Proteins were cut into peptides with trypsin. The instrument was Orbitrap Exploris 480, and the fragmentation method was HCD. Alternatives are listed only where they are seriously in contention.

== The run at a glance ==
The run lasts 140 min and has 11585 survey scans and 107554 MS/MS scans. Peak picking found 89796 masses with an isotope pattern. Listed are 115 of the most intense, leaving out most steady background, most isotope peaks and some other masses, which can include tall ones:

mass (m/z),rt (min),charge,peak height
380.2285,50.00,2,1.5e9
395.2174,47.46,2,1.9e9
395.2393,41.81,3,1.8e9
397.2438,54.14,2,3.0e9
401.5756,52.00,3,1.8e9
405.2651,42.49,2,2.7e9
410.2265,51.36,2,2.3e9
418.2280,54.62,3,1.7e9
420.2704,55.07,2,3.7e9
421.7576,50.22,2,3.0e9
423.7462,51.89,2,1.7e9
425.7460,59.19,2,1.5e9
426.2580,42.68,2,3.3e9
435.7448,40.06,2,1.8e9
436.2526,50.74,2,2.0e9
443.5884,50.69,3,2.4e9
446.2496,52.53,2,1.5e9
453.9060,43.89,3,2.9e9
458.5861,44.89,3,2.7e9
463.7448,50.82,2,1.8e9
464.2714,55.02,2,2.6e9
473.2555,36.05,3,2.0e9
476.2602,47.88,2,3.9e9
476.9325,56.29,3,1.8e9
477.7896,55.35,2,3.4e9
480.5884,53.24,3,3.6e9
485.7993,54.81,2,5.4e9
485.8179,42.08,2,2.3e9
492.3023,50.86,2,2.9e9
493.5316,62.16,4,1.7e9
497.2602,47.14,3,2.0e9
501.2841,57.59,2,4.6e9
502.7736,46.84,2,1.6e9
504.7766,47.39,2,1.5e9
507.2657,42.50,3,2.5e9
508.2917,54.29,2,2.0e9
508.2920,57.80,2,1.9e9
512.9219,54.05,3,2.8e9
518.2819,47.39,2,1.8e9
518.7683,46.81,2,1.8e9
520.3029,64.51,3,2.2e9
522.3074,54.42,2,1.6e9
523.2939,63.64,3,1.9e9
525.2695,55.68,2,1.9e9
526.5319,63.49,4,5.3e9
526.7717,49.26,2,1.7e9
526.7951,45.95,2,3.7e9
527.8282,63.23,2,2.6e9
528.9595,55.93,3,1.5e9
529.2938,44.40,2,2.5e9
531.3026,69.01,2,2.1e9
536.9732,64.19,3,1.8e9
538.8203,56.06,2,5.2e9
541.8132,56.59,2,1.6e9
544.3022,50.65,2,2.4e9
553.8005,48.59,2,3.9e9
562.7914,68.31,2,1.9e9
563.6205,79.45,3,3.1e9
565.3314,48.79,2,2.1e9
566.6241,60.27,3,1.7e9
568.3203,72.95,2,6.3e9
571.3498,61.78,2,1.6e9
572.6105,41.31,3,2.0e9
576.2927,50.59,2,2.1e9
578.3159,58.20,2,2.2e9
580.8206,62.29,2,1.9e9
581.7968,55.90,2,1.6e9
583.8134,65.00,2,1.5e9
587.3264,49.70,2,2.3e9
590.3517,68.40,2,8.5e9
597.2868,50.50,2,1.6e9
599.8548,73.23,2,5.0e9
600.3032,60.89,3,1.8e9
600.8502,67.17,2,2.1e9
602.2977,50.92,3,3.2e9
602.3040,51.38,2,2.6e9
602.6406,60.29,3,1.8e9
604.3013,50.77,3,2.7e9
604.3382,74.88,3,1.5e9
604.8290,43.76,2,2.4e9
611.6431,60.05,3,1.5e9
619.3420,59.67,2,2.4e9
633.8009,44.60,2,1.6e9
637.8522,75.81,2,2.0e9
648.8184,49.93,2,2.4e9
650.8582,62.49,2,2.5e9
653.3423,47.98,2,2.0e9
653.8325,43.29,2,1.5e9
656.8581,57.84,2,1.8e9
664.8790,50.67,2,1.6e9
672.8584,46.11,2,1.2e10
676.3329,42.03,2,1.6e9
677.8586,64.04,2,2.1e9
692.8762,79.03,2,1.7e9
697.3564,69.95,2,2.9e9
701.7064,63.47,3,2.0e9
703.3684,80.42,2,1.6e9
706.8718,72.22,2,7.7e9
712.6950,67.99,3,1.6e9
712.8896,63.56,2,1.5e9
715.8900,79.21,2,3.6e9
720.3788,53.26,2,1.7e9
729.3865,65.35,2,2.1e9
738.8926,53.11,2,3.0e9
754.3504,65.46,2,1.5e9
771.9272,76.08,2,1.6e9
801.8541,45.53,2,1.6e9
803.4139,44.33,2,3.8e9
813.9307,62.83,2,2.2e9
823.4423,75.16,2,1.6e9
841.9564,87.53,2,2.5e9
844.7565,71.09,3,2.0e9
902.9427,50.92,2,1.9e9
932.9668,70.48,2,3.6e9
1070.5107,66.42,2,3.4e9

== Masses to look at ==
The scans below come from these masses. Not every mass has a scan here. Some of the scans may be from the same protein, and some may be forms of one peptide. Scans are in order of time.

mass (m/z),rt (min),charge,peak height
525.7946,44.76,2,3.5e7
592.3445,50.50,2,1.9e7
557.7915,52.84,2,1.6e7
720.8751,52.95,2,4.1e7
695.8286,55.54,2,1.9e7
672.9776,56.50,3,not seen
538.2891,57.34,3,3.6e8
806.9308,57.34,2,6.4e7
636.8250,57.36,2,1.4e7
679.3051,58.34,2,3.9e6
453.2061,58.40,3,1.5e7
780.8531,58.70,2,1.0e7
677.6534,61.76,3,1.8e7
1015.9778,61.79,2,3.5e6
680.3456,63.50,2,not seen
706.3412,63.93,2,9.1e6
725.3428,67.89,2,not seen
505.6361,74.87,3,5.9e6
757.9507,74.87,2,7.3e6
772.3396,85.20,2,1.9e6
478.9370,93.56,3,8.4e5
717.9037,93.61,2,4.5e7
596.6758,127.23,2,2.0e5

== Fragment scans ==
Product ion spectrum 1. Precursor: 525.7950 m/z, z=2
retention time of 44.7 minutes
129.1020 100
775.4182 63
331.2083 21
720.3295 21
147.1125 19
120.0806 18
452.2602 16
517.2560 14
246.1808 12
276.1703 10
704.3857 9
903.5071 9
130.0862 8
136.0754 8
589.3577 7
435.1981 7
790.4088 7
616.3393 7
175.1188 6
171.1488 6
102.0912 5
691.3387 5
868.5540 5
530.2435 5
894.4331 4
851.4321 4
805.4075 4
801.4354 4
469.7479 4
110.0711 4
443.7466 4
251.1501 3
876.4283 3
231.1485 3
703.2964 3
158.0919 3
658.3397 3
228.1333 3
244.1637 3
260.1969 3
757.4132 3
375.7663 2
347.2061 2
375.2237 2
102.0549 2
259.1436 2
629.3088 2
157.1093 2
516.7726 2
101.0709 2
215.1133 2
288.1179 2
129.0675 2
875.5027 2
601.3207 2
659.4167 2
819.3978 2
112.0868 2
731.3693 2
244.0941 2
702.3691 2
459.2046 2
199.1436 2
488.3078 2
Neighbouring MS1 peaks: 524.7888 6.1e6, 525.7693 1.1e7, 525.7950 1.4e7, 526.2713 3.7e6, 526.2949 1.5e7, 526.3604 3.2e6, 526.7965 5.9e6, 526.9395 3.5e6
Candidate: FKADTLEVK
ID confidence: secure
Could also be: none close
Peak annotations: E immonium 102.0549 | F immonium 120.0806 | y1-H2O 129.1020 | y1-NH3 130.0862 | y1 147.1125 | y2 246.1808 | b2-NH3 259.1436 | b2 276.1703 | internal ADT 288.1179 | b3 347.2061 | y3 375.2237 | y8-NH3++ 443.7466 | y8++ 452.2602 | internal DTLE 459.2046 | y4 488.3078 | y5 589.3577 | y6 704.3857 | y7-H2O 757.4132 | y7 775.4182 | b7 805.4075 | y8 903.5071
Likely also present: RYDLGDVGR (2+, m/z 525.77): y1 175.1188 | y3 331.2083 | b3 435.1981 | y6 616.3393 | b6 720.3295 | y7 731.3693 | b7 819.3978 | y8 894.4331

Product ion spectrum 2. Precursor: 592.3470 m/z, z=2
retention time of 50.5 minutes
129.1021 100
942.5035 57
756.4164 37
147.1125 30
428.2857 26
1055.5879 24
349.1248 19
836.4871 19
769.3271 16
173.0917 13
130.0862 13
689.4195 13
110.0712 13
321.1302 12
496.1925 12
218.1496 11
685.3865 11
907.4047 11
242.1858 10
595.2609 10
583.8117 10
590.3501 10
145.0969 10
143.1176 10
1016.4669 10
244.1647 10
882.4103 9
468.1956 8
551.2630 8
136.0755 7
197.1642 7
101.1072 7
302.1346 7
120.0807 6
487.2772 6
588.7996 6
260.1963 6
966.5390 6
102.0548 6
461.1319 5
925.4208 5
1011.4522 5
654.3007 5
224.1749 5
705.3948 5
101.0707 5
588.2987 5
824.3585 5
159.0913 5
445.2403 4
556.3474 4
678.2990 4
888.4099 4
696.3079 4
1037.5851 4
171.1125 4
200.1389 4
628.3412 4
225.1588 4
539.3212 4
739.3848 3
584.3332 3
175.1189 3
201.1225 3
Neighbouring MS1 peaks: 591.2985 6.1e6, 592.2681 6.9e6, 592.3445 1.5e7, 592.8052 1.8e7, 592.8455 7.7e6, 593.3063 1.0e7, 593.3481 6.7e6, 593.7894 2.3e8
Candidate: KLWAEQPLAK
ID confidence: secure
Could also be: none close
Peak annotations: Q immonium 101.0707 | a1 101.1072 | E immonium 102.0548 | y1-H2O 129.1021 | y1-NH3 130.0862 | y1 147.1125 | W immonium 159.0913 | y2-H2O 200.1389 | y2-NH3 201.1225 | y2 218.1496 | b2-H2O 224.1749 | b2-NH3 225.1588 | b2 242.1858 | y4 428.2857 | y5-NH3 539.3212 | y5 556.3474 | b5 628.3412 | y6 685.3865 | y8 942.5035 | b8 966.5390 | b9 1037.5851 | y9 1055.5879

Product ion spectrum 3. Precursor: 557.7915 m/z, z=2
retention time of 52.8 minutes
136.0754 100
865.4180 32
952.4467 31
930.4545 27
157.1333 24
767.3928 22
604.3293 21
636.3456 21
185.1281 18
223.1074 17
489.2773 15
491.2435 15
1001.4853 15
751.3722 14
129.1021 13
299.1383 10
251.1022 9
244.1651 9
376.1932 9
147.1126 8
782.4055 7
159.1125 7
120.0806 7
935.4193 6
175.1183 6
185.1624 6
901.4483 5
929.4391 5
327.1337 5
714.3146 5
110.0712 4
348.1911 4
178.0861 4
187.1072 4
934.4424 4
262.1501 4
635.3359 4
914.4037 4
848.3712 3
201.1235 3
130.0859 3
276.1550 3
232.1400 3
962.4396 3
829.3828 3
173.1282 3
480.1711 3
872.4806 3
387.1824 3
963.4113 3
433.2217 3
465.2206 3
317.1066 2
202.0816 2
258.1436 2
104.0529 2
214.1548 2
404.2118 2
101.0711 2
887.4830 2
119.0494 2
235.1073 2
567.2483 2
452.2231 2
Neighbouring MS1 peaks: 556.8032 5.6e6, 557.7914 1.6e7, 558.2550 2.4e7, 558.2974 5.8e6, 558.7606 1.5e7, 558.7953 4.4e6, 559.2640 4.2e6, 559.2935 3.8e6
Candidate: LAYYLSQEK
ID confidence: secure
Could also be: none close
Peak annotations: Q immonium 101.0711 | y1-H2O 129.1021 | y1-NH3 130.0859 | Y immonium 136.0754 | y1 147.1126 | a2 157.1333 | internal LS-CO 173.1282 | b2 185.1281 | internal LS 201.1235 | internal AY 235.1073 | y2-H2O 258.1436 | y2 276.1550 | internal YY-CO 299.1383 | internal YY 327.1337 | b3 348.1911 | y3-NH3 387.1824 | y3 404.2118 | y4 491.2435 | y5 604.3293 | y6 767.3928 | y7 930.4545 | y8 1001.4853
Likely also present: YSNDFLNSR (2+, m/z 558.26): y1 175.1183 | b2 251.1022 | y2 262.1501 | y3 376.1932 | b4 480.1711 | y4 489.2773 | y5 636.3456 | y6 751.3722 | y7 865.4180 | y8 952.4467

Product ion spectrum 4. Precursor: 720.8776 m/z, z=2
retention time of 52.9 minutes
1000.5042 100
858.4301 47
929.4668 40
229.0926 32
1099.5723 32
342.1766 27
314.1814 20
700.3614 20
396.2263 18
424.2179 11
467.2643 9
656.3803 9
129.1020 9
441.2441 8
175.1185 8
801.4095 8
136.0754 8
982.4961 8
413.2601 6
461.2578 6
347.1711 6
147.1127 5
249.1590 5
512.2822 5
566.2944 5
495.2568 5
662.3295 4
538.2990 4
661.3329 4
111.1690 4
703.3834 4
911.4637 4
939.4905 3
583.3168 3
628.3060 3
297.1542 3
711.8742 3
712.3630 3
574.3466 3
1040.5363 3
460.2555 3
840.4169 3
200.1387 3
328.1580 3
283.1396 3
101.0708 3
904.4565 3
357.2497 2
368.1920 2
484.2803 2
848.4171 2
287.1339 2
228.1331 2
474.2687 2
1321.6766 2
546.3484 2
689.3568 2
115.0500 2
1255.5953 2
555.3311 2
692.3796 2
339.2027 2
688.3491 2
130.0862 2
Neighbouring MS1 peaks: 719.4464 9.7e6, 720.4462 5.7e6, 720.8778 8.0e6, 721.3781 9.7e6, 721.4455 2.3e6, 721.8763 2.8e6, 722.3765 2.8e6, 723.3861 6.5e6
Candidate: GGNLVAAGTPEEVAR
ID confidence: secure
Could also be: none close
Peak annotations: b2 115.0500 | y1 175.1185 | internal NL-CO 200.1387 | internal NL 228.1331 | b3 229.0926 | a4 314.1814 | b4 342.1766 | b5-NH3 424.2179 | b5 441.2441 | y4 474.2687 | b6-NH3 495.2568 | b6 512.2822 | b7-NH3 566.2944 | b7 583.3168 | y6 700.3614 | precursor-H2O++ 711.8742 | precursor-NH3++ 712.3630 | y7 801.4095 | y8-H2O 840.4169 | y8 858.4301 | y9-H2O 911.4637 | y9 929.4668 | y10-H2O 982.4961 | y10 1000.5042 | y11 1099.5723

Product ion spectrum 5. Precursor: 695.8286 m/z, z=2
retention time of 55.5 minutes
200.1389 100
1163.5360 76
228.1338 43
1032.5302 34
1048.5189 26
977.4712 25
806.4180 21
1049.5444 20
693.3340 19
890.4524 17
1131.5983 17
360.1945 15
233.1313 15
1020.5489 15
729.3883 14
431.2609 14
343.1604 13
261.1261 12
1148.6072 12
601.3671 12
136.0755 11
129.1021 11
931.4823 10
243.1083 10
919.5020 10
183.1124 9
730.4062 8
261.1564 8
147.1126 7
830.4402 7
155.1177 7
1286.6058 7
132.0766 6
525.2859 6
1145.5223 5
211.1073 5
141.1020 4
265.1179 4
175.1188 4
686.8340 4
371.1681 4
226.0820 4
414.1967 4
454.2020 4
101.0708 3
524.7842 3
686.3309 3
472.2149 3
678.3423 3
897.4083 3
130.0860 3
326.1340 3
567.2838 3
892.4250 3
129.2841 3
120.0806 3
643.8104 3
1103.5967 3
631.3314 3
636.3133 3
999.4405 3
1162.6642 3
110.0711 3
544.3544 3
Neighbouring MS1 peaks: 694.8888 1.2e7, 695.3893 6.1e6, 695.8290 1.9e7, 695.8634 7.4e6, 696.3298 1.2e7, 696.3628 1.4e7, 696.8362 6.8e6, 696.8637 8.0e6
Candidate: NIDASC[+57.0215]EGLGLNK
ID confidence: probable
Could also be: none close
Peak annotations: y1-H2O 129.1021 | y1-NH3 130.0860 | y1 147.1126 | a2 200.1389 | b2-NH3 211.1073 | b2 228.1338 | y2 261.1564 | b3-NH3 326.1340 | b3 343.1604 | b4 414.1967 | y4 431.2609 | y6 601.3671 | precursor-H2O++ 686.8340 | y7 730.4062 | y9 977.4712 | y11-H2O 1145.5223 | y11 1163.5360
Likely also present: NQQTILGTMQTR (2+, m/z 695.86): y1 175.1188 | b2 243.1083 | b3 371.1681 | b4 472.2149 | y5 636.3133 | y6 693.3340 | y7 806.4180 | y8 919.5020 | y9 1020.5489 | y10 1148.6072

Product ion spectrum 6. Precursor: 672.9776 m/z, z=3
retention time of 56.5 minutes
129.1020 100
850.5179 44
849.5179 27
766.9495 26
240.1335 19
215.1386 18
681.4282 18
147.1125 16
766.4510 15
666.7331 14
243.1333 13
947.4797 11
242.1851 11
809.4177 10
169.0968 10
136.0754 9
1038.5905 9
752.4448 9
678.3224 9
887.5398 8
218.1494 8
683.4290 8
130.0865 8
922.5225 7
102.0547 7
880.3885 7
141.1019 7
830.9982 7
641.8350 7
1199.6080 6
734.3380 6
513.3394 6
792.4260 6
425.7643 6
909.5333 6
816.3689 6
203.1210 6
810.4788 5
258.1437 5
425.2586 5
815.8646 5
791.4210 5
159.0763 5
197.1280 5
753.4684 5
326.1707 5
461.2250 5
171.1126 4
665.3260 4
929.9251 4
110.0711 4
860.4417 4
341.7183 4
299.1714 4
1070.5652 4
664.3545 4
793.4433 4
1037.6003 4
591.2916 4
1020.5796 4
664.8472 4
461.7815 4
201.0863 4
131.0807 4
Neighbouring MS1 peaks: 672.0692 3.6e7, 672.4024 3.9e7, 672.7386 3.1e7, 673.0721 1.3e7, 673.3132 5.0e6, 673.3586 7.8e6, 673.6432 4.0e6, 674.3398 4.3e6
Candidate: ASVEYHFFDDKSAGMAGGK
ID confidence: secure
Could also be: none close
Peak annotations: E immonium 102.0547 | H immonium 110.0711 | y1-H2O 129.1020 | y1-NH3 130.0865 | y3++ 131.0807 | Y immonium 136.0754 | y1 147.1125 | b2 159.0763 | b3-H2O 240.1335 | b3 258.1437 | y10++ 461.2250 | y7 591.2916 | y8 678.3224 | y14++ 734.3380 | y15++ 815.8646 | b7-H2O 816.3689 | y16++ 880.3885 | y17++ 929.9251

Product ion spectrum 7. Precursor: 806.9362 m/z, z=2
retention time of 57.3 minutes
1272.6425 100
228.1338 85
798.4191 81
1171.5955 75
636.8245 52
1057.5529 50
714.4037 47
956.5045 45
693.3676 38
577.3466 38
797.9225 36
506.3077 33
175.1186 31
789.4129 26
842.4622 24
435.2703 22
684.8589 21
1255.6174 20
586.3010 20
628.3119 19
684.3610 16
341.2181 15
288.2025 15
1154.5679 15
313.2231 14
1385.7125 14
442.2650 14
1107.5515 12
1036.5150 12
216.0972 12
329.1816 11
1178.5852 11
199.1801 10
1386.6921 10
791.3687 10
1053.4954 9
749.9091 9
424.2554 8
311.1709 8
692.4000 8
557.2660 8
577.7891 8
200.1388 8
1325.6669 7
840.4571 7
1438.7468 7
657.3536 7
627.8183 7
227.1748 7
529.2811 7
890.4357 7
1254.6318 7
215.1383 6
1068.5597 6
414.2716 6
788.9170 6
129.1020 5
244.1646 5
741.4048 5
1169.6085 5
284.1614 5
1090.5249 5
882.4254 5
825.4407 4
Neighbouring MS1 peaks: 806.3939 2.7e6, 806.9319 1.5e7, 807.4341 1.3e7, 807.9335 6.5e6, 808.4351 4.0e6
Candidate: GGLLTNTNQHAAFLR
ID confidence: secure
Could also be: none close
Peak annotations: y1 175.1186 | internal LL-CO 199.1801 | a3 200.1388 | internal LT 215.1383 | internal TN 216.0972 | internal LL 227.1748 | b3 228.1338 | y2 288.2025 | internal LTN-H2O 311.1709 | a4 313.2231 | internal LTN 329.1816 | b4 341.2181 | a5 414.2716 | b5-H2O 424.2554 | y3 435.2703 | b5 442.2650 | y4 506.3077 | y9++ 529.2811 | y5 577.3466 | y10-NH3++ 577.7891 | y10++ 586.3010 | y11-H2O++ 627.8183 | y11-NH3++ 628.3119 | y11++ 636.8245 | b7 657.3536 | y12-H2O++ 684.3610 | y12-NH3++ 684.8589 | y12++ 693.3676 | y6 714.4037 | y13++ 749.9091 | precursor-H2O++ 797.9225 | precursor-NH3++ 798.4191 | y7-NH3 825.4407 | y7 842.4622 | b9-NH3 882.4254 | y8 956.5045 | b10 1036.5150 | y9 1057.5529 | b11-NH3 1090.5249 | b11 1107.5515 | y10-NH3 1154.5679 | y10 1171.5955 | b12 1178.5852 | y11-H2O 1254.6318 | y11-NH3 1255.6174 | y11 1272.6425 | b13 1325.6669 | b14 1438.7468

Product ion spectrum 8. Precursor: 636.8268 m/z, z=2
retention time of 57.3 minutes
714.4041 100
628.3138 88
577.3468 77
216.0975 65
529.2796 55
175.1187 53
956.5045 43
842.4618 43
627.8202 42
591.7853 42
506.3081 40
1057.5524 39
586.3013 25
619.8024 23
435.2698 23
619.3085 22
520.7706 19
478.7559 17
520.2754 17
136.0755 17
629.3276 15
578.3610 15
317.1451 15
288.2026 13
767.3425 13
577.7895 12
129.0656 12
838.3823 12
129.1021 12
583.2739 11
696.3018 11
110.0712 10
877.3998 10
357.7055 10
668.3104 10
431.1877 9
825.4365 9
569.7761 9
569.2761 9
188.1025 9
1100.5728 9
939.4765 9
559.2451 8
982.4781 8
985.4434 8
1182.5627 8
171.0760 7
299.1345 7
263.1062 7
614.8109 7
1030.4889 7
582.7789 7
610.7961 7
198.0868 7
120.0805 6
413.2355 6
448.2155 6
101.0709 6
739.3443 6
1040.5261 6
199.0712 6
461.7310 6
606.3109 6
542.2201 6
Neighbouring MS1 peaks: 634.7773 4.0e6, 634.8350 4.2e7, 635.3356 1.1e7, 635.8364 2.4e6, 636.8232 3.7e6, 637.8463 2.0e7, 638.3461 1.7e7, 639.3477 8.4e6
Against scan 7, this peptide measures about 340.22 Da lighter. The two peak together, so the shorter may have broken off the longer in the ion source. Shared peaks include scan 7's y4, y5, y6, y7, y8, y9, y9++ and y10++. Moved by the same mass: scan 7's b10 to 696.3018 (b6 here), b11 to 767.3425 (b7 here), b12 to 838.3823 (b8 here), b13 to 985.4434 (b9 here).
Candidate: TNTNQHAAFLR
ID confidence: secure
Could also be: none close
Peak annotations: Q immonium 101.0709 | H immonium 110.0712 | F immonium 120.0805 | y1 175.1187 | a2 188.1025 | b2-H2O 198.0868 | b2-NH3 199.0712 | b2 216.0975 | y2 288.2026 | b3-H2O 299.1345 | b3 317.1451 | y6++ 357.7055 | b4 431.1877 | y3 435.2698 | y8++ 478.7559 | y4 506.3081 | y9-H2O++ 520.2754 | y9-NH3++ 520.7706 | y9++ 529.2796 | b5-NH3 542.2201 | b5 559.2451 | y5 577.3468 | y10-NH3++ 577.7895 | y10++ 586.3013 | precursor-H2O++ 627.8202 | precursor-NH3++ 628.3138 | a6 668.3104 | b6 696.3018 | y6 714.4041 | a7 739.3443 | b7 767.3425 | y7-NH3 825.4365 | b8 838.3823 | y7 842.4618 | y8-NH3 939.4765 | y8 956.5045 | b9 985.4434 | y9-NH3 1040.5261 | y9 1057.5524

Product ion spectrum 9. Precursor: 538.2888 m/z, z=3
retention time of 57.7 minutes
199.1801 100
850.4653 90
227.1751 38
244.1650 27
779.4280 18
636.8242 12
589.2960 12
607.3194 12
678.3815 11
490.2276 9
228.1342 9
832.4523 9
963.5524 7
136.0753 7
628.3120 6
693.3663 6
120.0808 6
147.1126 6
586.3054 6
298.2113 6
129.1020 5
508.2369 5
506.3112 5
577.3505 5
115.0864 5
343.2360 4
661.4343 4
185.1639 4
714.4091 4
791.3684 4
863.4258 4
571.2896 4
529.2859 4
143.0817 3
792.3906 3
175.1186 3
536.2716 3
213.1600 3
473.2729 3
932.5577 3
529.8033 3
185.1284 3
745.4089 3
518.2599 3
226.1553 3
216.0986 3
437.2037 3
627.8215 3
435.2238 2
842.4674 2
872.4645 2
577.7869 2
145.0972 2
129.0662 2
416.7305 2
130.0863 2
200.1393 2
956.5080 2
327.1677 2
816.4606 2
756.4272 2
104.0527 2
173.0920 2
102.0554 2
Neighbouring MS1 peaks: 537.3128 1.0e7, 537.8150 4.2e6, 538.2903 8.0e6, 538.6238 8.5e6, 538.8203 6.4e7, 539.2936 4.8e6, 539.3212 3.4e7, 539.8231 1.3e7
The same neutral mass as scan 7, at another charge and at about the same time. Recurring here: scan 7's y5, y6, y7, y8, y9++, y10++, y11++ and y12++.
Candidate: GGLLTNTNQHAAFLR
ID confidence: probable
Could also be: none close
Peak annotations: F immonium 120.0808 | y1 175.1186 | a3 200.1393 | b3 228.1342 | y4 506.3112 | y9++ 529.2859 | y5 577.3505 | y10-NH3++ 577.7869 | y10++ 586.3054 | y11-H2O++ 627.8215 | y11-NH3++ 628.3120 | y11++ 636.8242 | y12++ 693.3663 | y6 714.4091 | y7 842.4674 | y8 956.5080

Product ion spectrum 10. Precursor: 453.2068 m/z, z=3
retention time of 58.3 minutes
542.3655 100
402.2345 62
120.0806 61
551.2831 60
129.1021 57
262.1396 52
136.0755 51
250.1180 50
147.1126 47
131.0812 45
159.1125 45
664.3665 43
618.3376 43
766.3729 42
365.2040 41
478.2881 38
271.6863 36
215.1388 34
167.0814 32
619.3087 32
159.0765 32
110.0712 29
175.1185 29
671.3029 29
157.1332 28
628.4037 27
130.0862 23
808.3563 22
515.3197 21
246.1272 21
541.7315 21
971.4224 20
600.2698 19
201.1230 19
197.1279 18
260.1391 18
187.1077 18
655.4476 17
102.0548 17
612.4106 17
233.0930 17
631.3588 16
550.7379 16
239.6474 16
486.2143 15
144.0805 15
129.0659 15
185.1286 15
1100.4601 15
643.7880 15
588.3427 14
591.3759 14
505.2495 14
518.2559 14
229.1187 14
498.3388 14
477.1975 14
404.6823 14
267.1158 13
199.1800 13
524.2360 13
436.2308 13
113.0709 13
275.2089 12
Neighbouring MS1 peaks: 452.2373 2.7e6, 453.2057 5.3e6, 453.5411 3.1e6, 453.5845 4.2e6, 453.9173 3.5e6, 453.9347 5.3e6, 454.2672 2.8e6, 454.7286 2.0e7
Relative to scan 6, this peptide measures about 659.31 Da lighter. Recurring here: that scan's b2 and y1. Shifted by that mass, divided by the ion's charge: that scan's y14++ to 404.6823 (y6++ here), y15++ to 486.2143 (y7++ here), y16++ to 550.7379 (y8++ here), y17++ to 600.2698 (y9++ here).
Candidate: ASVEYHFFDDK
ID confidence: secure
Could also be: none close
Peak annotations: E immonium 102.0548 | H immonium 110.0712 | F immonium 120.0806 | y1-H2O 129.1021 | y1-NH3 130.0862 | a2 131.0812 | Y immonium 136.0755 | y1 147.1126 | b2 159.0765 | y2 262.1396 | y6++ 404.6823 | y7++ 486.2143 | y4 524.2360 | y8-H2O++ 541.7315 | y8++ 550.7379 | y9++ 600.2698 | y10++ 643.7880 | y5 671.3029 | y6 808.3563 | y7 971.4224 | y8 1100.4601

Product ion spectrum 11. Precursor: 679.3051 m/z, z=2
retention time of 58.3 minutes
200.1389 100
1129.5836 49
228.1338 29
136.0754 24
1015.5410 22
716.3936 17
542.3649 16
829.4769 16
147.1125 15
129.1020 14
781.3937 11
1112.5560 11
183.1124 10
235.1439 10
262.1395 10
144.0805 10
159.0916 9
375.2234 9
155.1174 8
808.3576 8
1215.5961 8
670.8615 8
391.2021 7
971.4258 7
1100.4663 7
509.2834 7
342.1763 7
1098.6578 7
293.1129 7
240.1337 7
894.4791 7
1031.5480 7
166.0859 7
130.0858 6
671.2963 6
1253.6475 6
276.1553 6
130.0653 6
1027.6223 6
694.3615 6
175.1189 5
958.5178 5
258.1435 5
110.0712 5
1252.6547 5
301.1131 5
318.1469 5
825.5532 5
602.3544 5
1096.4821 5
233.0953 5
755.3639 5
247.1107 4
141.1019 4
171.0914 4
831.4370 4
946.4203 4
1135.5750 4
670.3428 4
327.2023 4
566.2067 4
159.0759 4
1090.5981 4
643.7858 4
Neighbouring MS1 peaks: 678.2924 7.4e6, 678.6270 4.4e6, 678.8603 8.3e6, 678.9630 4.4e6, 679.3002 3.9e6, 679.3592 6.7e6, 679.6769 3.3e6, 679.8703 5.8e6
Same neutral mass as scan 10, in a different charge state and at about the same time. The peaks in common include that scan's b2, y1, y2, y5, y6, y7, y8 and y10++.
Candidate: ASVEYHFFDDK
ID confidence: secure
Could also be: none close
Peak annotations: H immonium 110.0712 | y1-H2O 129.1020 | y1-NH3 130.0858 | Y immonium 136.0754 | y1 147.1125 | b2 159.0759 | b3-H2O 240.1337 | b3 258.1435 | y2 262.1395 | y10++ 643.7858 | y5 671.2963 | y6 808.3576 | y7 971.4258 | b9 1096.4821 | y8 1100.4663
Likely also present: NINGEINNIVEK (2+, m/z 678.86): b2 228.1338 | y2 276.1553 | b3 342.1763 | y3 375.2234 | y6 716.3936 | b7 755.3639 | y7 829.4769 | y8 958.5178 | y9 1015.5410 | y10 1129.5836

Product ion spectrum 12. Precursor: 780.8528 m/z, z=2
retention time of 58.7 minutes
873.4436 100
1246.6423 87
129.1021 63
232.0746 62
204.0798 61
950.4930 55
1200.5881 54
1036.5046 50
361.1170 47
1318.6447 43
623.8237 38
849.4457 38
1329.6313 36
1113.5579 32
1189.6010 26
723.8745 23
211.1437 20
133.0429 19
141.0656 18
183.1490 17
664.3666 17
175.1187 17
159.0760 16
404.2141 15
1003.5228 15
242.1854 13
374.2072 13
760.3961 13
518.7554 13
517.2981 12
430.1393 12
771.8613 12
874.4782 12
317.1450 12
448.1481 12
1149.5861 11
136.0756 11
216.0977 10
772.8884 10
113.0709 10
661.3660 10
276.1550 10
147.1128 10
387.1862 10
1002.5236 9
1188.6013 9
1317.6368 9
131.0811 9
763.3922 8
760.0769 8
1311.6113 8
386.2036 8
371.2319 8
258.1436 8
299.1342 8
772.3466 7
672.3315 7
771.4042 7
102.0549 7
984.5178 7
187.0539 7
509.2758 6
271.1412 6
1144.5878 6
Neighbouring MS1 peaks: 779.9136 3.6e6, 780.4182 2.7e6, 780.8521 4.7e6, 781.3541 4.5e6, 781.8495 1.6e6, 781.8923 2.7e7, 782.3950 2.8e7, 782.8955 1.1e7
Candidate: C[+57.0215]AESYTGQFLQEK
ID confidence: secure
Could also be: none close
Peak annotations: E immonium 102.0549 | y1-H2O 129.1021 | internal TG-CO 131.0811 | a1 133.0429 | Y immonium 136.0756 | internal TG-H2O 141.0656 | y1 147.1128 | internal TG 159.0760 | a2 204.0798 | b2 232.0746 | y2-H2O 258.1436 | y2 276.1550 | b3 361.1170 | y3-H2O 386.2036 | y3-NH3 387.1862 | y3 404.2141 | b4-H2O 430.1393 | b4 448.1481 | y4 517.2981 | y5 664.3666 | precursor-NH3++ 772.3466 | y7 849.4457 | y8 950.4930 | y9 1113.5579 | y10 1200.5881 | y11-H2O 1311.6113 | y11 1329.6313
Likely also present: IKEWELQQSLER (2+, m/z 779.91): y1 175.1187 | b2 242.1854 | y6 760.3961 | y8 1002.5236 | y9 1188.6013 | y10 1317.6368

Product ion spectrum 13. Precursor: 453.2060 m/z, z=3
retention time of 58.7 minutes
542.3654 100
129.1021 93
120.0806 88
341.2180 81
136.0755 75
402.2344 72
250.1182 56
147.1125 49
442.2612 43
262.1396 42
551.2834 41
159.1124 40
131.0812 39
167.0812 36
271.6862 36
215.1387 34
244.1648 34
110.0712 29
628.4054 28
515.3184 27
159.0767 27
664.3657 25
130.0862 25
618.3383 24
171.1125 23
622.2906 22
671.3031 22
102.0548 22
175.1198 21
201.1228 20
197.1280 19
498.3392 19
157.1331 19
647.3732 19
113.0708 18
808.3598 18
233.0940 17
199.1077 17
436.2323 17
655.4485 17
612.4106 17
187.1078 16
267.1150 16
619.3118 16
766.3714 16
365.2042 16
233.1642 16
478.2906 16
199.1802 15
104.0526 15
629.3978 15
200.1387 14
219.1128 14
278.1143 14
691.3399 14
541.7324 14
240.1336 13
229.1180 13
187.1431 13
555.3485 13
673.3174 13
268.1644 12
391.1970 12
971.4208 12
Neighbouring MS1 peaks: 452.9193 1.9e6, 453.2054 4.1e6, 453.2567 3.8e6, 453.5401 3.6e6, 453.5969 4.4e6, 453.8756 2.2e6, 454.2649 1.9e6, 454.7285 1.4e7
Same neutral mass as scan 11, at another charge and at about the same time. Recurring here: scan 11's b2, y1, y2, y5, y6 and y7.
Candidate: ASVEYHFFDDK
ID confidence: secure
Could also be: none close
Peak annotations: E immonium 102.0548 | H immonium 110.0712 | F immonium 120.0806 | y1-H2O 129.1021 | y1-NH3 130.0862 | a2 131.0812 | Y immonium 136.0755 | y1 147.1125 | b2 159.0767 | b3-H2O 240.1336 | y2 262.1396 | y8-H2O++ 541.7324 | y5 671.3031 | y6 808.3598 | y7 971.4208

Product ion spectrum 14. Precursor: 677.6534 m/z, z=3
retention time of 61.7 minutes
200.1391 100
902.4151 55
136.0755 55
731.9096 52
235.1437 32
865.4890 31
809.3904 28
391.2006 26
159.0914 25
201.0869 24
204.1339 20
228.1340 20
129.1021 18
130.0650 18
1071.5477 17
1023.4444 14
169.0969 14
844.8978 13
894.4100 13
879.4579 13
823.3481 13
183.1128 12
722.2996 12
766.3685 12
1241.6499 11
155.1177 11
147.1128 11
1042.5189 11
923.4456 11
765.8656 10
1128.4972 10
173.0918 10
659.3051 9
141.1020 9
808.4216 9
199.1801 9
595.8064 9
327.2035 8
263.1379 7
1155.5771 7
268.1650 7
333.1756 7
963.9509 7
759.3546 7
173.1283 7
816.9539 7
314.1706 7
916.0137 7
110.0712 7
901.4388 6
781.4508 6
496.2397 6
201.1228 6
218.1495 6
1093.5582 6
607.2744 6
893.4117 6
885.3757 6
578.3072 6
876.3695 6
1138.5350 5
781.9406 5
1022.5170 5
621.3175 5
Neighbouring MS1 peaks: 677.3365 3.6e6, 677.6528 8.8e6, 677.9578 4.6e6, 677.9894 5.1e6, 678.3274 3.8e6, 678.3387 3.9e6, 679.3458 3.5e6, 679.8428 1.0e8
Compared with scan 5, this peptide measures about 640.30 Da heavier. Recurring here: scan 5's b2 and y1. Moved by the same mass: that scan's y2 to 901.4388 (y7 here), y4 to 1071.5477 (y9 here), y6 to 1241.6499 (y11 here).
Candidate: NIDASC[+57.0215]EGLGLNKYYEGK
ID confidence: secure
Could also be: none close
Peak annotations: y1-H2O 129.1021 | Y immonium 136.0755 | y1 147.1128 | a2 200.1391 | y2 204.1339 | b2 228.1340 | y3 333.1756 | y4 496.2397 | y5 659.3051 | b14-H2O++ 759.3546 | y13++ 765.8656 | y13++ isotope 766.3685 | y14++ 809.3904 | y15++ 844.8978 | y16-H2O++ 893.4117 | y7 901.4388 | y16++ 902.4151 | y9 1071.5477 | y11 1241.6499
Likely also present: YVETHYTEWTDTDPM[+15.9949]K (3+, m/z 677.96): b2 263.1379 | y3 391.2006 | y5 607.2744 | y6 722.2996 | y7 823.3481 | b8 1023.4444

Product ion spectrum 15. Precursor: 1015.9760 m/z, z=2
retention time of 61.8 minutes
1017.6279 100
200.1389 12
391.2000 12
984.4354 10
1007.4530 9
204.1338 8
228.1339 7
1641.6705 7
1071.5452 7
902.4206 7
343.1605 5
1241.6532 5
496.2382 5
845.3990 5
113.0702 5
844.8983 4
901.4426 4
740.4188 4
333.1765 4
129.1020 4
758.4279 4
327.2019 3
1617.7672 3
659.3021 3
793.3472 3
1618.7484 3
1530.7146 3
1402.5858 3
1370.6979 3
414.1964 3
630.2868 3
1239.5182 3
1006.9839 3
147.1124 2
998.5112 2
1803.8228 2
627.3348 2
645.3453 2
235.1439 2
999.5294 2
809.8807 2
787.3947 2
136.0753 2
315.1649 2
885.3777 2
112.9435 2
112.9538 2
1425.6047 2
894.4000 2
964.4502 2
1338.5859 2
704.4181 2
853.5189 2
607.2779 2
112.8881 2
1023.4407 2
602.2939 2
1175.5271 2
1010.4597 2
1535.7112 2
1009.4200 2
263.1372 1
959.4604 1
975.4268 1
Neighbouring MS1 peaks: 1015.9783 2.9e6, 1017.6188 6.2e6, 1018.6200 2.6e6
The same neutral mass as scan 14, in a different charge state and at about the same time. Shared peaks include that scan's y3, y4, y5, y7, y9, y11, y15++ and y16++.
Candidate: NIDASC[+57.0215]EGLGLNKYYEGK
ID confidence: secure
Could also be: none close
Peak annotations: y1-H2O 129.1020 | Y immonium 136.0753 | y1 147.1124 | a2 200.1389 | y2 204.1338 | b2 228.1339 | a3 315.1649 | y3 333.1765 | b3 343.1605 | b4 414.1964 | y4 496.2382 | y5 659.3021 | y6 787.3947 | y15++ 844.8983 | y15++ isotope 845.3990 | y7 901.4426 | y16++ 902.4206 | precursor-H2O++ 1006.9839 | precursor-NH3++ 1007.4530 | y9 1071.5452 | y11 1241.6532 | y12 1370.6979 | y13 1530.7146 | b14 1535.7112 | y14 1617.7672 | y16 1803.8228

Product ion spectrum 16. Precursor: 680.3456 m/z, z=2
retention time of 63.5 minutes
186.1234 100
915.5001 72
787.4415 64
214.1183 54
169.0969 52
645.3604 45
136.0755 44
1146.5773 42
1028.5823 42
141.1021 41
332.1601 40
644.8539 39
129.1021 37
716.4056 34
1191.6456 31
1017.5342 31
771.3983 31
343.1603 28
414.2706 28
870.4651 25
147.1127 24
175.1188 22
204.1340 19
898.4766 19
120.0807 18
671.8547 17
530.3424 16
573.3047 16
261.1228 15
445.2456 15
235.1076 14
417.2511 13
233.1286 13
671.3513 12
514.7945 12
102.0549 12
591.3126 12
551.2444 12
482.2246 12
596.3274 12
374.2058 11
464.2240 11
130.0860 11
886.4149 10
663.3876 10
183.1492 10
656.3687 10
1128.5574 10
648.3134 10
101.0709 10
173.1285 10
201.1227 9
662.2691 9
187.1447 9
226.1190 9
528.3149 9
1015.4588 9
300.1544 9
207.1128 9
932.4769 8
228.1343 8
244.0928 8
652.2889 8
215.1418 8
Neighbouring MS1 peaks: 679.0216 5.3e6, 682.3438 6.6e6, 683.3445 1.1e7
Candidate: NVEFVDQNPIGK
ID confidence: secure
Could also be: none close
Peak annotations: Q immonium 101.0709 | E immonium 102.0549 | F immonium 120.0807 | y1-H2O 129.1021 | y1-NH3 130.0860 | y1 147.1127 | a2 186.1234 | y2 204.1340 | b2 214.1183 | b3 343.1603 | y4 414.2706 | y5 528.3149 | y6 656.3687 | y7 771.3983 | y8 870.4651 | y9 1017.5342 | y10-H2O 1128.5574 | y10 1146.5773

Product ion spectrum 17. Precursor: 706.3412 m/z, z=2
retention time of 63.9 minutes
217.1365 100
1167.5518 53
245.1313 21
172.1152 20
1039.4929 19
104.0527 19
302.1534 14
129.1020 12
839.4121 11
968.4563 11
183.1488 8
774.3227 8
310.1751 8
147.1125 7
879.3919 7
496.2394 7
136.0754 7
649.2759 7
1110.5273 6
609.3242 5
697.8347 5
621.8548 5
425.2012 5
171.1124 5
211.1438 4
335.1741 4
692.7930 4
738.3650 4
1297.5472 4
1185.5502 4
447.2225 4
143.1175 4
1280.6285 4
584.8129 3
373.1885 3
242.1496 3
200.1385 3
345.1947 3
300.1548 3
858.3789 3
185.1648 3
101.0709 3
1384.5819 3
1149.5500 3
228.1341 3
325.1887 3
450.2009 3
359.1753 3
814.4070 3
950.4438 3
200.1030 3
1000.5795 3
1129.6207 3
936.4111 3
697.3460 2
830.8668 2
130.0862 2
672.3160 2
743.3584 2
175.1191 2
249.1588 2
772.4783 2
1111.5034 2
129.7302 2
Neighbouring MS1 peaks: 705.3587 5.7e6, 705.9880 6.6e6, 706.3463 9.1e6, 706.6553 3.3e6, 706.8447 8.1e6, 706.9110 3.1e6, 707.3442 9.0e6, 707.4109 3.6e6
Candidate: MIGAAETELADYK
ID confidence: secure
Could also be: none close
Peak annotations: M immonium 104.0527 | y1-H2O 129.1020 | y1-NH3 130.0862 | Y immonium 136.0754 | internal IG-CO 143.1175 | y1 147.1125 | internal IG 171.1124 | internal GAA 200.1030 | a2 217.1365 | internal IGA 242.1496 | b2 245.1313 | internal LAD 300.1548 | b3 302.1534 | y2 310.1751 | a4 345.1947 | b4 373.1885 | y3 425.2012 | y4 496.2394 | y5 609.3242 | y6 738.3650 | y7 839.4121 | y8-H2O 950.4438 | y8 968.4563 | y9 1039.4929 | y10 1110.5273 | y11-H2O 1149.5500 | y11 1167.5518 | y12 1280.6285

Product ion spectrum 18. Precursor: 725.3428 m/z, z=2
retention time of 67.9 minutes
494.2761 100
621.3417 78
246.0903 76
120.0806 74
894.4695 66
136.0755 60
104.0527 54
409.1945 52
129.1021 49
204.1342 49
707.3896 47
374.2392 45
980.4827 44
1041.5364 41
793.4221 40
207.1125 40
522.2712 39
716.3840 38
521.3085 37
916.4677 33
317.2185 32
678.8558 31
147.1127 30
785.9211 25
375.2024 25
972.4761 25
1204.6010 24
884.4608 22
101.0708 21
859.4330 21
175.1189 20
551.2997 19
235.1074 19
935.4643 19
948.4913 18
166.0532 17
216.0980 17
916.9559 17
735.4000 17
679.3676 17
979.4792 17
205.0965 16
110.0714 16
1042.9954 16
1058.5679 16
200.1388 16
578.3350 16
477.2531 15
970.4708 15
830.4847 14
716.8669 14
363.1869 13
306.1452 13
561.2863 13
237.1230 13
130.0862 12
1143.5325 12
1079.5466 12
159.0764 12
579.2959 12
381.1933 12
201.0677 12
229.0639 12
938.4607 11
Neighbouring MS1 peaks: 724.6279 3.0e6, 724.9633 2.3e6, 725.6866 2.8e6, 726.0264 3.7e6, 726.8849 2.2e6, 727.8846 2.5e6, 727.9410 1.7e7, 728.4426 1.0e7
Candidate: MNYFTGGYQGALK
ID confidence: secure
Could also be: none close
Peak annotations: Q immonium 101.0708 | M immonium 104.0527 | F immonium 120.0806 | y1-H2O 129.1021 | y1-NH3 130.0862 | Y immonium 136.0755 | y1 147.1127 | internal TGG 216.0980 | b2-NH3 229.0639 | b2 246.0903 | internal FTG 306.1452 | y8 793.4221 | y9 894.4695 | y10 1041.5364 | y11 1204.6010

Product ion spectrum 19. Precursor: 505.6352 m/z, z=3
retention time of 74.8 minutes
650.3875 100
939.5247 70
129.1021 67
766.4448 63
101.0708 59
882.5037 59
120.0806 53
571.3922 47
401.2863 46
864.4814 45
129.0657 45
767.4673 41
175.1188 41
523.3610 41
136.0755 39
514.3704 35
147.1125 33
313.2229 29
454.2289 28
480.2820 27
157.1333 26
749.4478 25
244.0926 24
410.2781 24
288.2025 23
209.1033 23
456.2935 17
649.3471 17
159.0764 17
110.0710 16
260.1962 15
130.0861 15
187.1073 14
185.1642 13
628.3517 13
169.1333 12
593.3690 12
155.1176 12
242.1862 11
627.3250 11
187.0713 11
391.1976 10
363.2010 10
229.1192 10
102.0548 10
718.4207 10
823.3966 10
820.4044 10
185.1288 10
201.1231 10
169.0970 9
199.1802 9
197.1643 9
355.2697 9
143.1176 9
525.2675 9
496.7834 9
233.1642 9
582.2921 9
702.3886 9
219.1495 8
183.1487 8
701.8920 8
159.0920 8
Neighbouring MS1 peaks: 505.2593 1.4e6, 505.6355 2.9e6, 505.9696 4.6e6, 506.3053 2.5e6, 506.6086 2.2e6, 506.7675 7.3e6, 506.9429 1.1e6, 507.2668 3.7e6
Candidate: KLAPLQDVGLGYIK
ID confidence: secure
Could also be: none close
Peak annotations: Q immonium 101.0708 | y1-H2O 129.1021 | y1-NH3 130.0861 | Y immonium 136.0755 | y1 147.1125 | b2 242.1862 | y2 260.1962 | b3 313.2229 | internal GLGY 391.1976 | b4 410.2781 | internal PLQD 454.2289 | y4 480.2820 | b5 523.3610 | y5 593.3690 | b12++ 628.3517 | y6 650.3875 | y7 749.4478 | b7 766.4448 | y8 864.4814

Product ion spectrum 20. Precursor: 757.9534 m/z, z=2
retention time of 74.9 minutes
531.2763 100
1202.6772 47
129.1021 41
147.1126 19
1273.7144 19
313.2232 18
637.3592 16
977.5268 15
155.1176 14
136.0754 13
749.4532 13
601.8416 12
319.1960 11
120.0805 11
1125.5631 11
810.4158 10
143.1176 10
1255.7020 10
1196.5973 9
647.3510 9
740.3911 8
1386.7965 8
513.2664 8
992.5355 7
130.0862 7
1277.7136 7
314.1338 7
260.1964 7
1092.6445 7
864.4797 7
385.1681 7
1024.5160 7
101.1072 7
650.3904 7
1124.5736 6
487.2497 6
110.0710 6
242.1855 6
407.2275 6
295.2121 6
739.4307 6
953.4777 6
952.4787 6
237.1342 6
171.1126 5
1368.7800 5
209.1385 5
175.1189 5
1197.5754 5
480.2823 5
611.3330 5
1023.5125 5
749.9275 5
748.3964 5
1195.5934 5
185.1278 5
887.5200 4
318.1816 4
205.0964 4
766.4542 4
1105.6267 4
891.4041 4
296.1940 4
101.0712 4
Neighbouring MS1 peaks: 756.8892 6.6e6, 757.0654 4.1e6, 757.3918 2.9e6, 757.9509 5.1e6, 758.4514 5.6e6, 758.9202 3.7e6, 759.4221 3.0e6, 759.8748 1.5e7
The same neutral mass as scan 19, in a different charge state and at about the same time. Recurring here: scan 19's b2, b3, y1, y2, y4, y6, y7 and y8.
Candidate: KLAPLQDVGLGYIK
ID confidence: secure
Could also be: none close
Peak annotations: Q immonium 101.0712 | a1 101.1072 | y1-H2O 129.1021 | y1-NH3 130.0862 | Y immonium 136.0754 | y1 147.1126 | b2 242.1855 | y2 260.1964 | b3-H2O 295.2121 | b3-NH3 296.1940 | b3 313.2232 | y4 480.2823 | y11++ 601.8416 | y12++ 637.3592 | y6 650.3904 | y7 749.4532 | y8 864.4797 | y9 992.5355 | b11 1092.6445 | y10 1105.6267 | y11 1202.6772 | b12 1255.7020 | y12 1273.7144 | b13 1368.7800 | y13 1386.7965

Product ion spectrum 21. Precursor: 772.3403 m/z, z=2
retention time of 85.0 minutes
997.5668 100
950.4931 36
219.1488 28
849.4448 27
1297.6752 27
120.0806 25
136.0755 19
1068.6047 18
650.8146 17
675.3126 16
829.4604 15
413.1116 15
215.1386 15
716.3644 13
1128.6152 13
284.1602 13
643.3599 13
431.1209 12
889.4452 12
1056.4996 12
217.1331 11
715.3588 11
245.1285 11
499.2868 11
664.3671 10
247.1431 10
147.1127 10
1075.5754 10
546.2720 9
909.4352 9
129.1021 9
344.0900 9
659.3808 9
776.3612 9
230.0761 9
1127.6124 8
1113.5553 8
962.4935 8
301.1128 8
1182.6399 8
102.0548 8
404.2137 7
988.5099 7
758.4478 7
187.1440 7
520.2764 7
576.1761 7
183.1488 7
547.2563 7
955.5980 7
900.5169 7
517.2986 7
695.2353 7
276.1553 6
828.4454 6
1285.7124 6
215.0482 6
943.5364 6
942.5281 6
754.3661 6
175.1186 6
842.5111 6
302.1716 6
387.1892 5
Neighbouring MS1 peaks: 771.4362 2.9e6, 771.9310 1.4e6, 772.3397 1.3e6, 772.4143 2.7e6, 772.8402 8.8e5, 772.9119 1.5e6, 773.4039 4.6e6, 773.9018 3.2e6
Compared with scan 12, this peptide measures about 17.03 Da lighter. Recurring here: that scan's y1, y2, y3, y4, y5, y7, y8 and y9. Moved by the same mass: that scan's b2 to 215.0482, b3 to 344.0900, b4 to 431.1209.
Candidate: C[+39.9949]AESYTGQFLQEK
ID confidence: favoured
Could also be: none close
Peak annotations: E immonium 102.0548 | F immonium 120.0806 | y1-H2O 129.1021 | Y immonium 136.0755 | y1 147.1127 | b2 215.0482 | y2 276.1553 | b3 344.0900 | y3-NH3 387.1892 | y3 404.2137 | b4-H2O 413.1116 | b4 431.1209 | y4-H2O 499.2868 | y4 517.2986 | b5-H2O 576.1761 | y5 664.3671 | b6 695.2353 | y7 849.4448 | y8 950.4931 | y9 1113.5553

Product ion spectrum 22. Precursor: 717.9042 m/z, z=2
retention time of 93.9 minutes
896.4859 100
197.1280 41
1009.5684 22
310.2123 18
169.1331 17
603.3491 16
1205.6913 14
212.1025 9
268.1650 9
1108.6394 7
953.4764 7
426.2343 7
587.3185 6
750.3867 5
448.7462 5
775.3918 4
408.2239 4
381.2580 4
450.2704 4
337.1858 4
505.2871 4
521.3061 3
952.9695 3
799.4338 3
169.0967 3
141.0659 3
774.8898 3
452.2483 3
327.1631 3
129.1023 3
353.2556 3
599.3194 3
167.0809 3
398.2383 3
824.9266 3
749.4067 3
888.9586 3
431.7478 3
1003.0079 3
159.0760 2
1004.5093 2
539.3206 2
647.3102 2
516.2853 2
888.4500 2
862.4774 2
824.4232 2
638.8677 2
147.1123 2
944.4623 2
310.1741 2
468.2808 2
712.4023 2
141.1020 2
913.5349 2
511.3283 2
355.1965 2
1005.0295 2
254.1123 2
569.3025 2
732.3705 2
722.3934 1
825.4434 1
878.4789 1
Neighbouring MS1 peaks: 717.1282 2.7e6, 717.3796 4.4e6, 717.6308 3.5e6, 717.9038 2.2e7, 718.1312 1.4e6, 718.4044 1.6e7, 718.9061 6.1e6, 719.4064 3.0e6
Candidate: ASAPVIPSLFAAYK
ID confidence: secure
Could also be: none close
Peak annotations: y1-H2O 129.1023 | b2-H2O 141.0659 | internal AP-CO 141.1020 | y1 147.1123 | b2 159.0760 | internal AP 169.0967 | internal PV-CO 169.1331 | internal PV 197.1280 | b3-H2O 212.1025 | internal APV 268.1650 | y2 310.1741 | internal PVI 310.2123 | b4 327.1631 | internal SAPV 355.1965 | a5 398.2383 | b5-H2O 408.2239 | b5 426.2343 | y8++ 448.7462 | y4 452.2483 | y9++ 505.2871 | b6-H2O 521.3061 | b6 539.3206 | internal PSLFAA 587.3185 | y5 599.3194 | y11++ 603.3491 | y12++ 638.8677 | y6 712.4023 | y7 799.4338 | y8-H2O 878.4789 | y8 896.4859 | y9 1009.5684 | y10 1108.6394 | y11 1205.6913

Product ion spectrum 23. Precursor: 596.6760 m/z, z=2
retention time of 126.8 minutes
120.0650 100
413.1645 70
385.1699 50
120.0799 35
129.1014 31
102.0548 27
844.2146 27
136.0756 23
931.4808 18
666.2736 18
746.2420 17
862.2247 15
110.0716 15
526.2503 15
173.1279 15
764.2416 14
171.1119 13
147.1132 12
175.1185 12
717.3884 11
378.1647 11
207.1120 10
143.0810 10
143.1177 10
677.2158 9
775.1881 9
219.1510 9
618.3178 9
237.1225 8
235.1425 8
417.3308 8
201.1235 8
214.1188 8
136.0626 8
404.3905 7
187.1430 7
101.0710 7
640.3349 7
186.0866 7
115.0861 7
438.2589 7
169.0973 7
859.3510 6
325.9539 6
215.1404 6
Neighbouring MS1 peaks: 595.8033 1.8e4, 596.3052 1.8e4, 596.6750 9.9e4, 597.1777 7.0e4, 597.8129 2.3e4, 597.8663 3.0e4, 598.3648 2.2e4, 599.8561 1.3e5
Candidate: no peptide assigned

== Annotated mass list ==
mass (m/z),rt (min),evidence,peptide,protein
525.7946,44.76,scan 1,FKADTLEVK,uvrA
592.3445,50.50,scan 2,KLWAEQPLAK,uvrA
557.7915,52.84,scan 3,LAYYLSQEK,uvrA
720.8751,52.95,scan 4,GGNLVAAGTPEEVAR,uvrA
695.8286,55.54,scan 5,NIDASC[+57.0215]EGLGLNK,Outer membrane protein beta-barrel domain-containing protein (A0A3E4KWF8)
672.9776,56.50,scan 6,ASVEYHFFDDKSAGMAGGK,Outer membrane protein beta-barrel domain-containing protein (A0A3E4KWF8)
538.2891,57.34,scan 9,GGLLTNTNQHAAFLR,Outer membrane protein beta-barrel domain-containing protein (A0A3E4KWF8)
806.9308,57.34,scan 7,GGLLTNTNQHAAFLR,Outer membrane protein beta-barrel domain-containing protein (A0A3E4KWF8)
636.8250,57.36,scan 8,TNTNQHAAFLR,Outer membrane protein beta-barrel domain-containing protein (A0A3E4KWF8)
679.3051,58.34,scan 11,ASVEYHFFDDK,Outer membrane protein beta-barrel domain-containing protein (A0A3E4KWF8)
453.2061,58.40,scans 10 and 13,ASVEYHFFDDK,Outer membrane protein beta-barrel domain-containing protein (A0A3E4KWF8)
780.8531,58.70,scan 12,C[+57.0215]AESYTGQFLQEK,uvrA
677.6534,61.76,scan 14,NIDASC[+57.0215]EGLGLNKYYEGK,Outer membrane protein beta-barrel domain-containing protein (A0A3E4KWF8)
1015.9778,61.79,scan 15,NIDASC[+57.0215]EGLGLNKYYEGK,Outer membrane protein beta-barrel domain-containing protein (A0A3E4KWF8)
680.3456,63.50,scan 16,NVEFVDQNPIGK,uvrA
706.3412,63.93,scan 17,MIGAAETELADYK,Outer membrane protein beta-barrel domain-containing protein (A0A3E4KWF8)
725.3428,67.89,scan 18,MNYFTGGYQGALK,Outer membrane protein beta-barrel domain-containing protein (A0A3E4KWF8)
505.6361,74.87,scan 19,KLAPLQDVGLGYIK,uvrA
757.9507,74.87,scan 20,KLAPLQDVGLGYIK,uvrA
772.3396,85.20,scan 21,C[+39.9949]AESYTGQFLQEK (uncertain),"uvrA, if the peptide is right"
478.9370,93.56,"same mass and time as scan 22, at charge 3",ASAPVIPSLFAAYK,Outer membrane protein beta-barrel domain-containing protein (A0A3E4KWF8)
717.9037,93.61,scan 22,ASAPVIPSLFAAYK,Outer membrane protein beta-barrel domain-containing protein (A0A3E4KWF8)
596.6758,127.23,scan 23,unknown,-

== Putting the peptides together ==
- Scans 1, 2, 3, 4, 12, 16, 19 and 20: 7 peptides of UvrABC system protein A (uvrA, A0A3E4KPV8, Bacteroides intestinalis). These scans cover residues 664-675, 693-702, 751-759, 791-804, 822-830 and 894-921 of its 925 residues. Scan 21 may belong here too.
- Scans 5, 6, 7, 8, 9, 10, 11, 13, 14, 15, 17, 18 and 22: 9 peptides of Outer membrane protein beta-barrel domain-containing protein (DWX27_12900, A0A3E4KWF8, Bacteroides intestinalis). These scans cover residues 21-35, 77-108, 189-201, 274-286 and 313-331 of its 443 residues.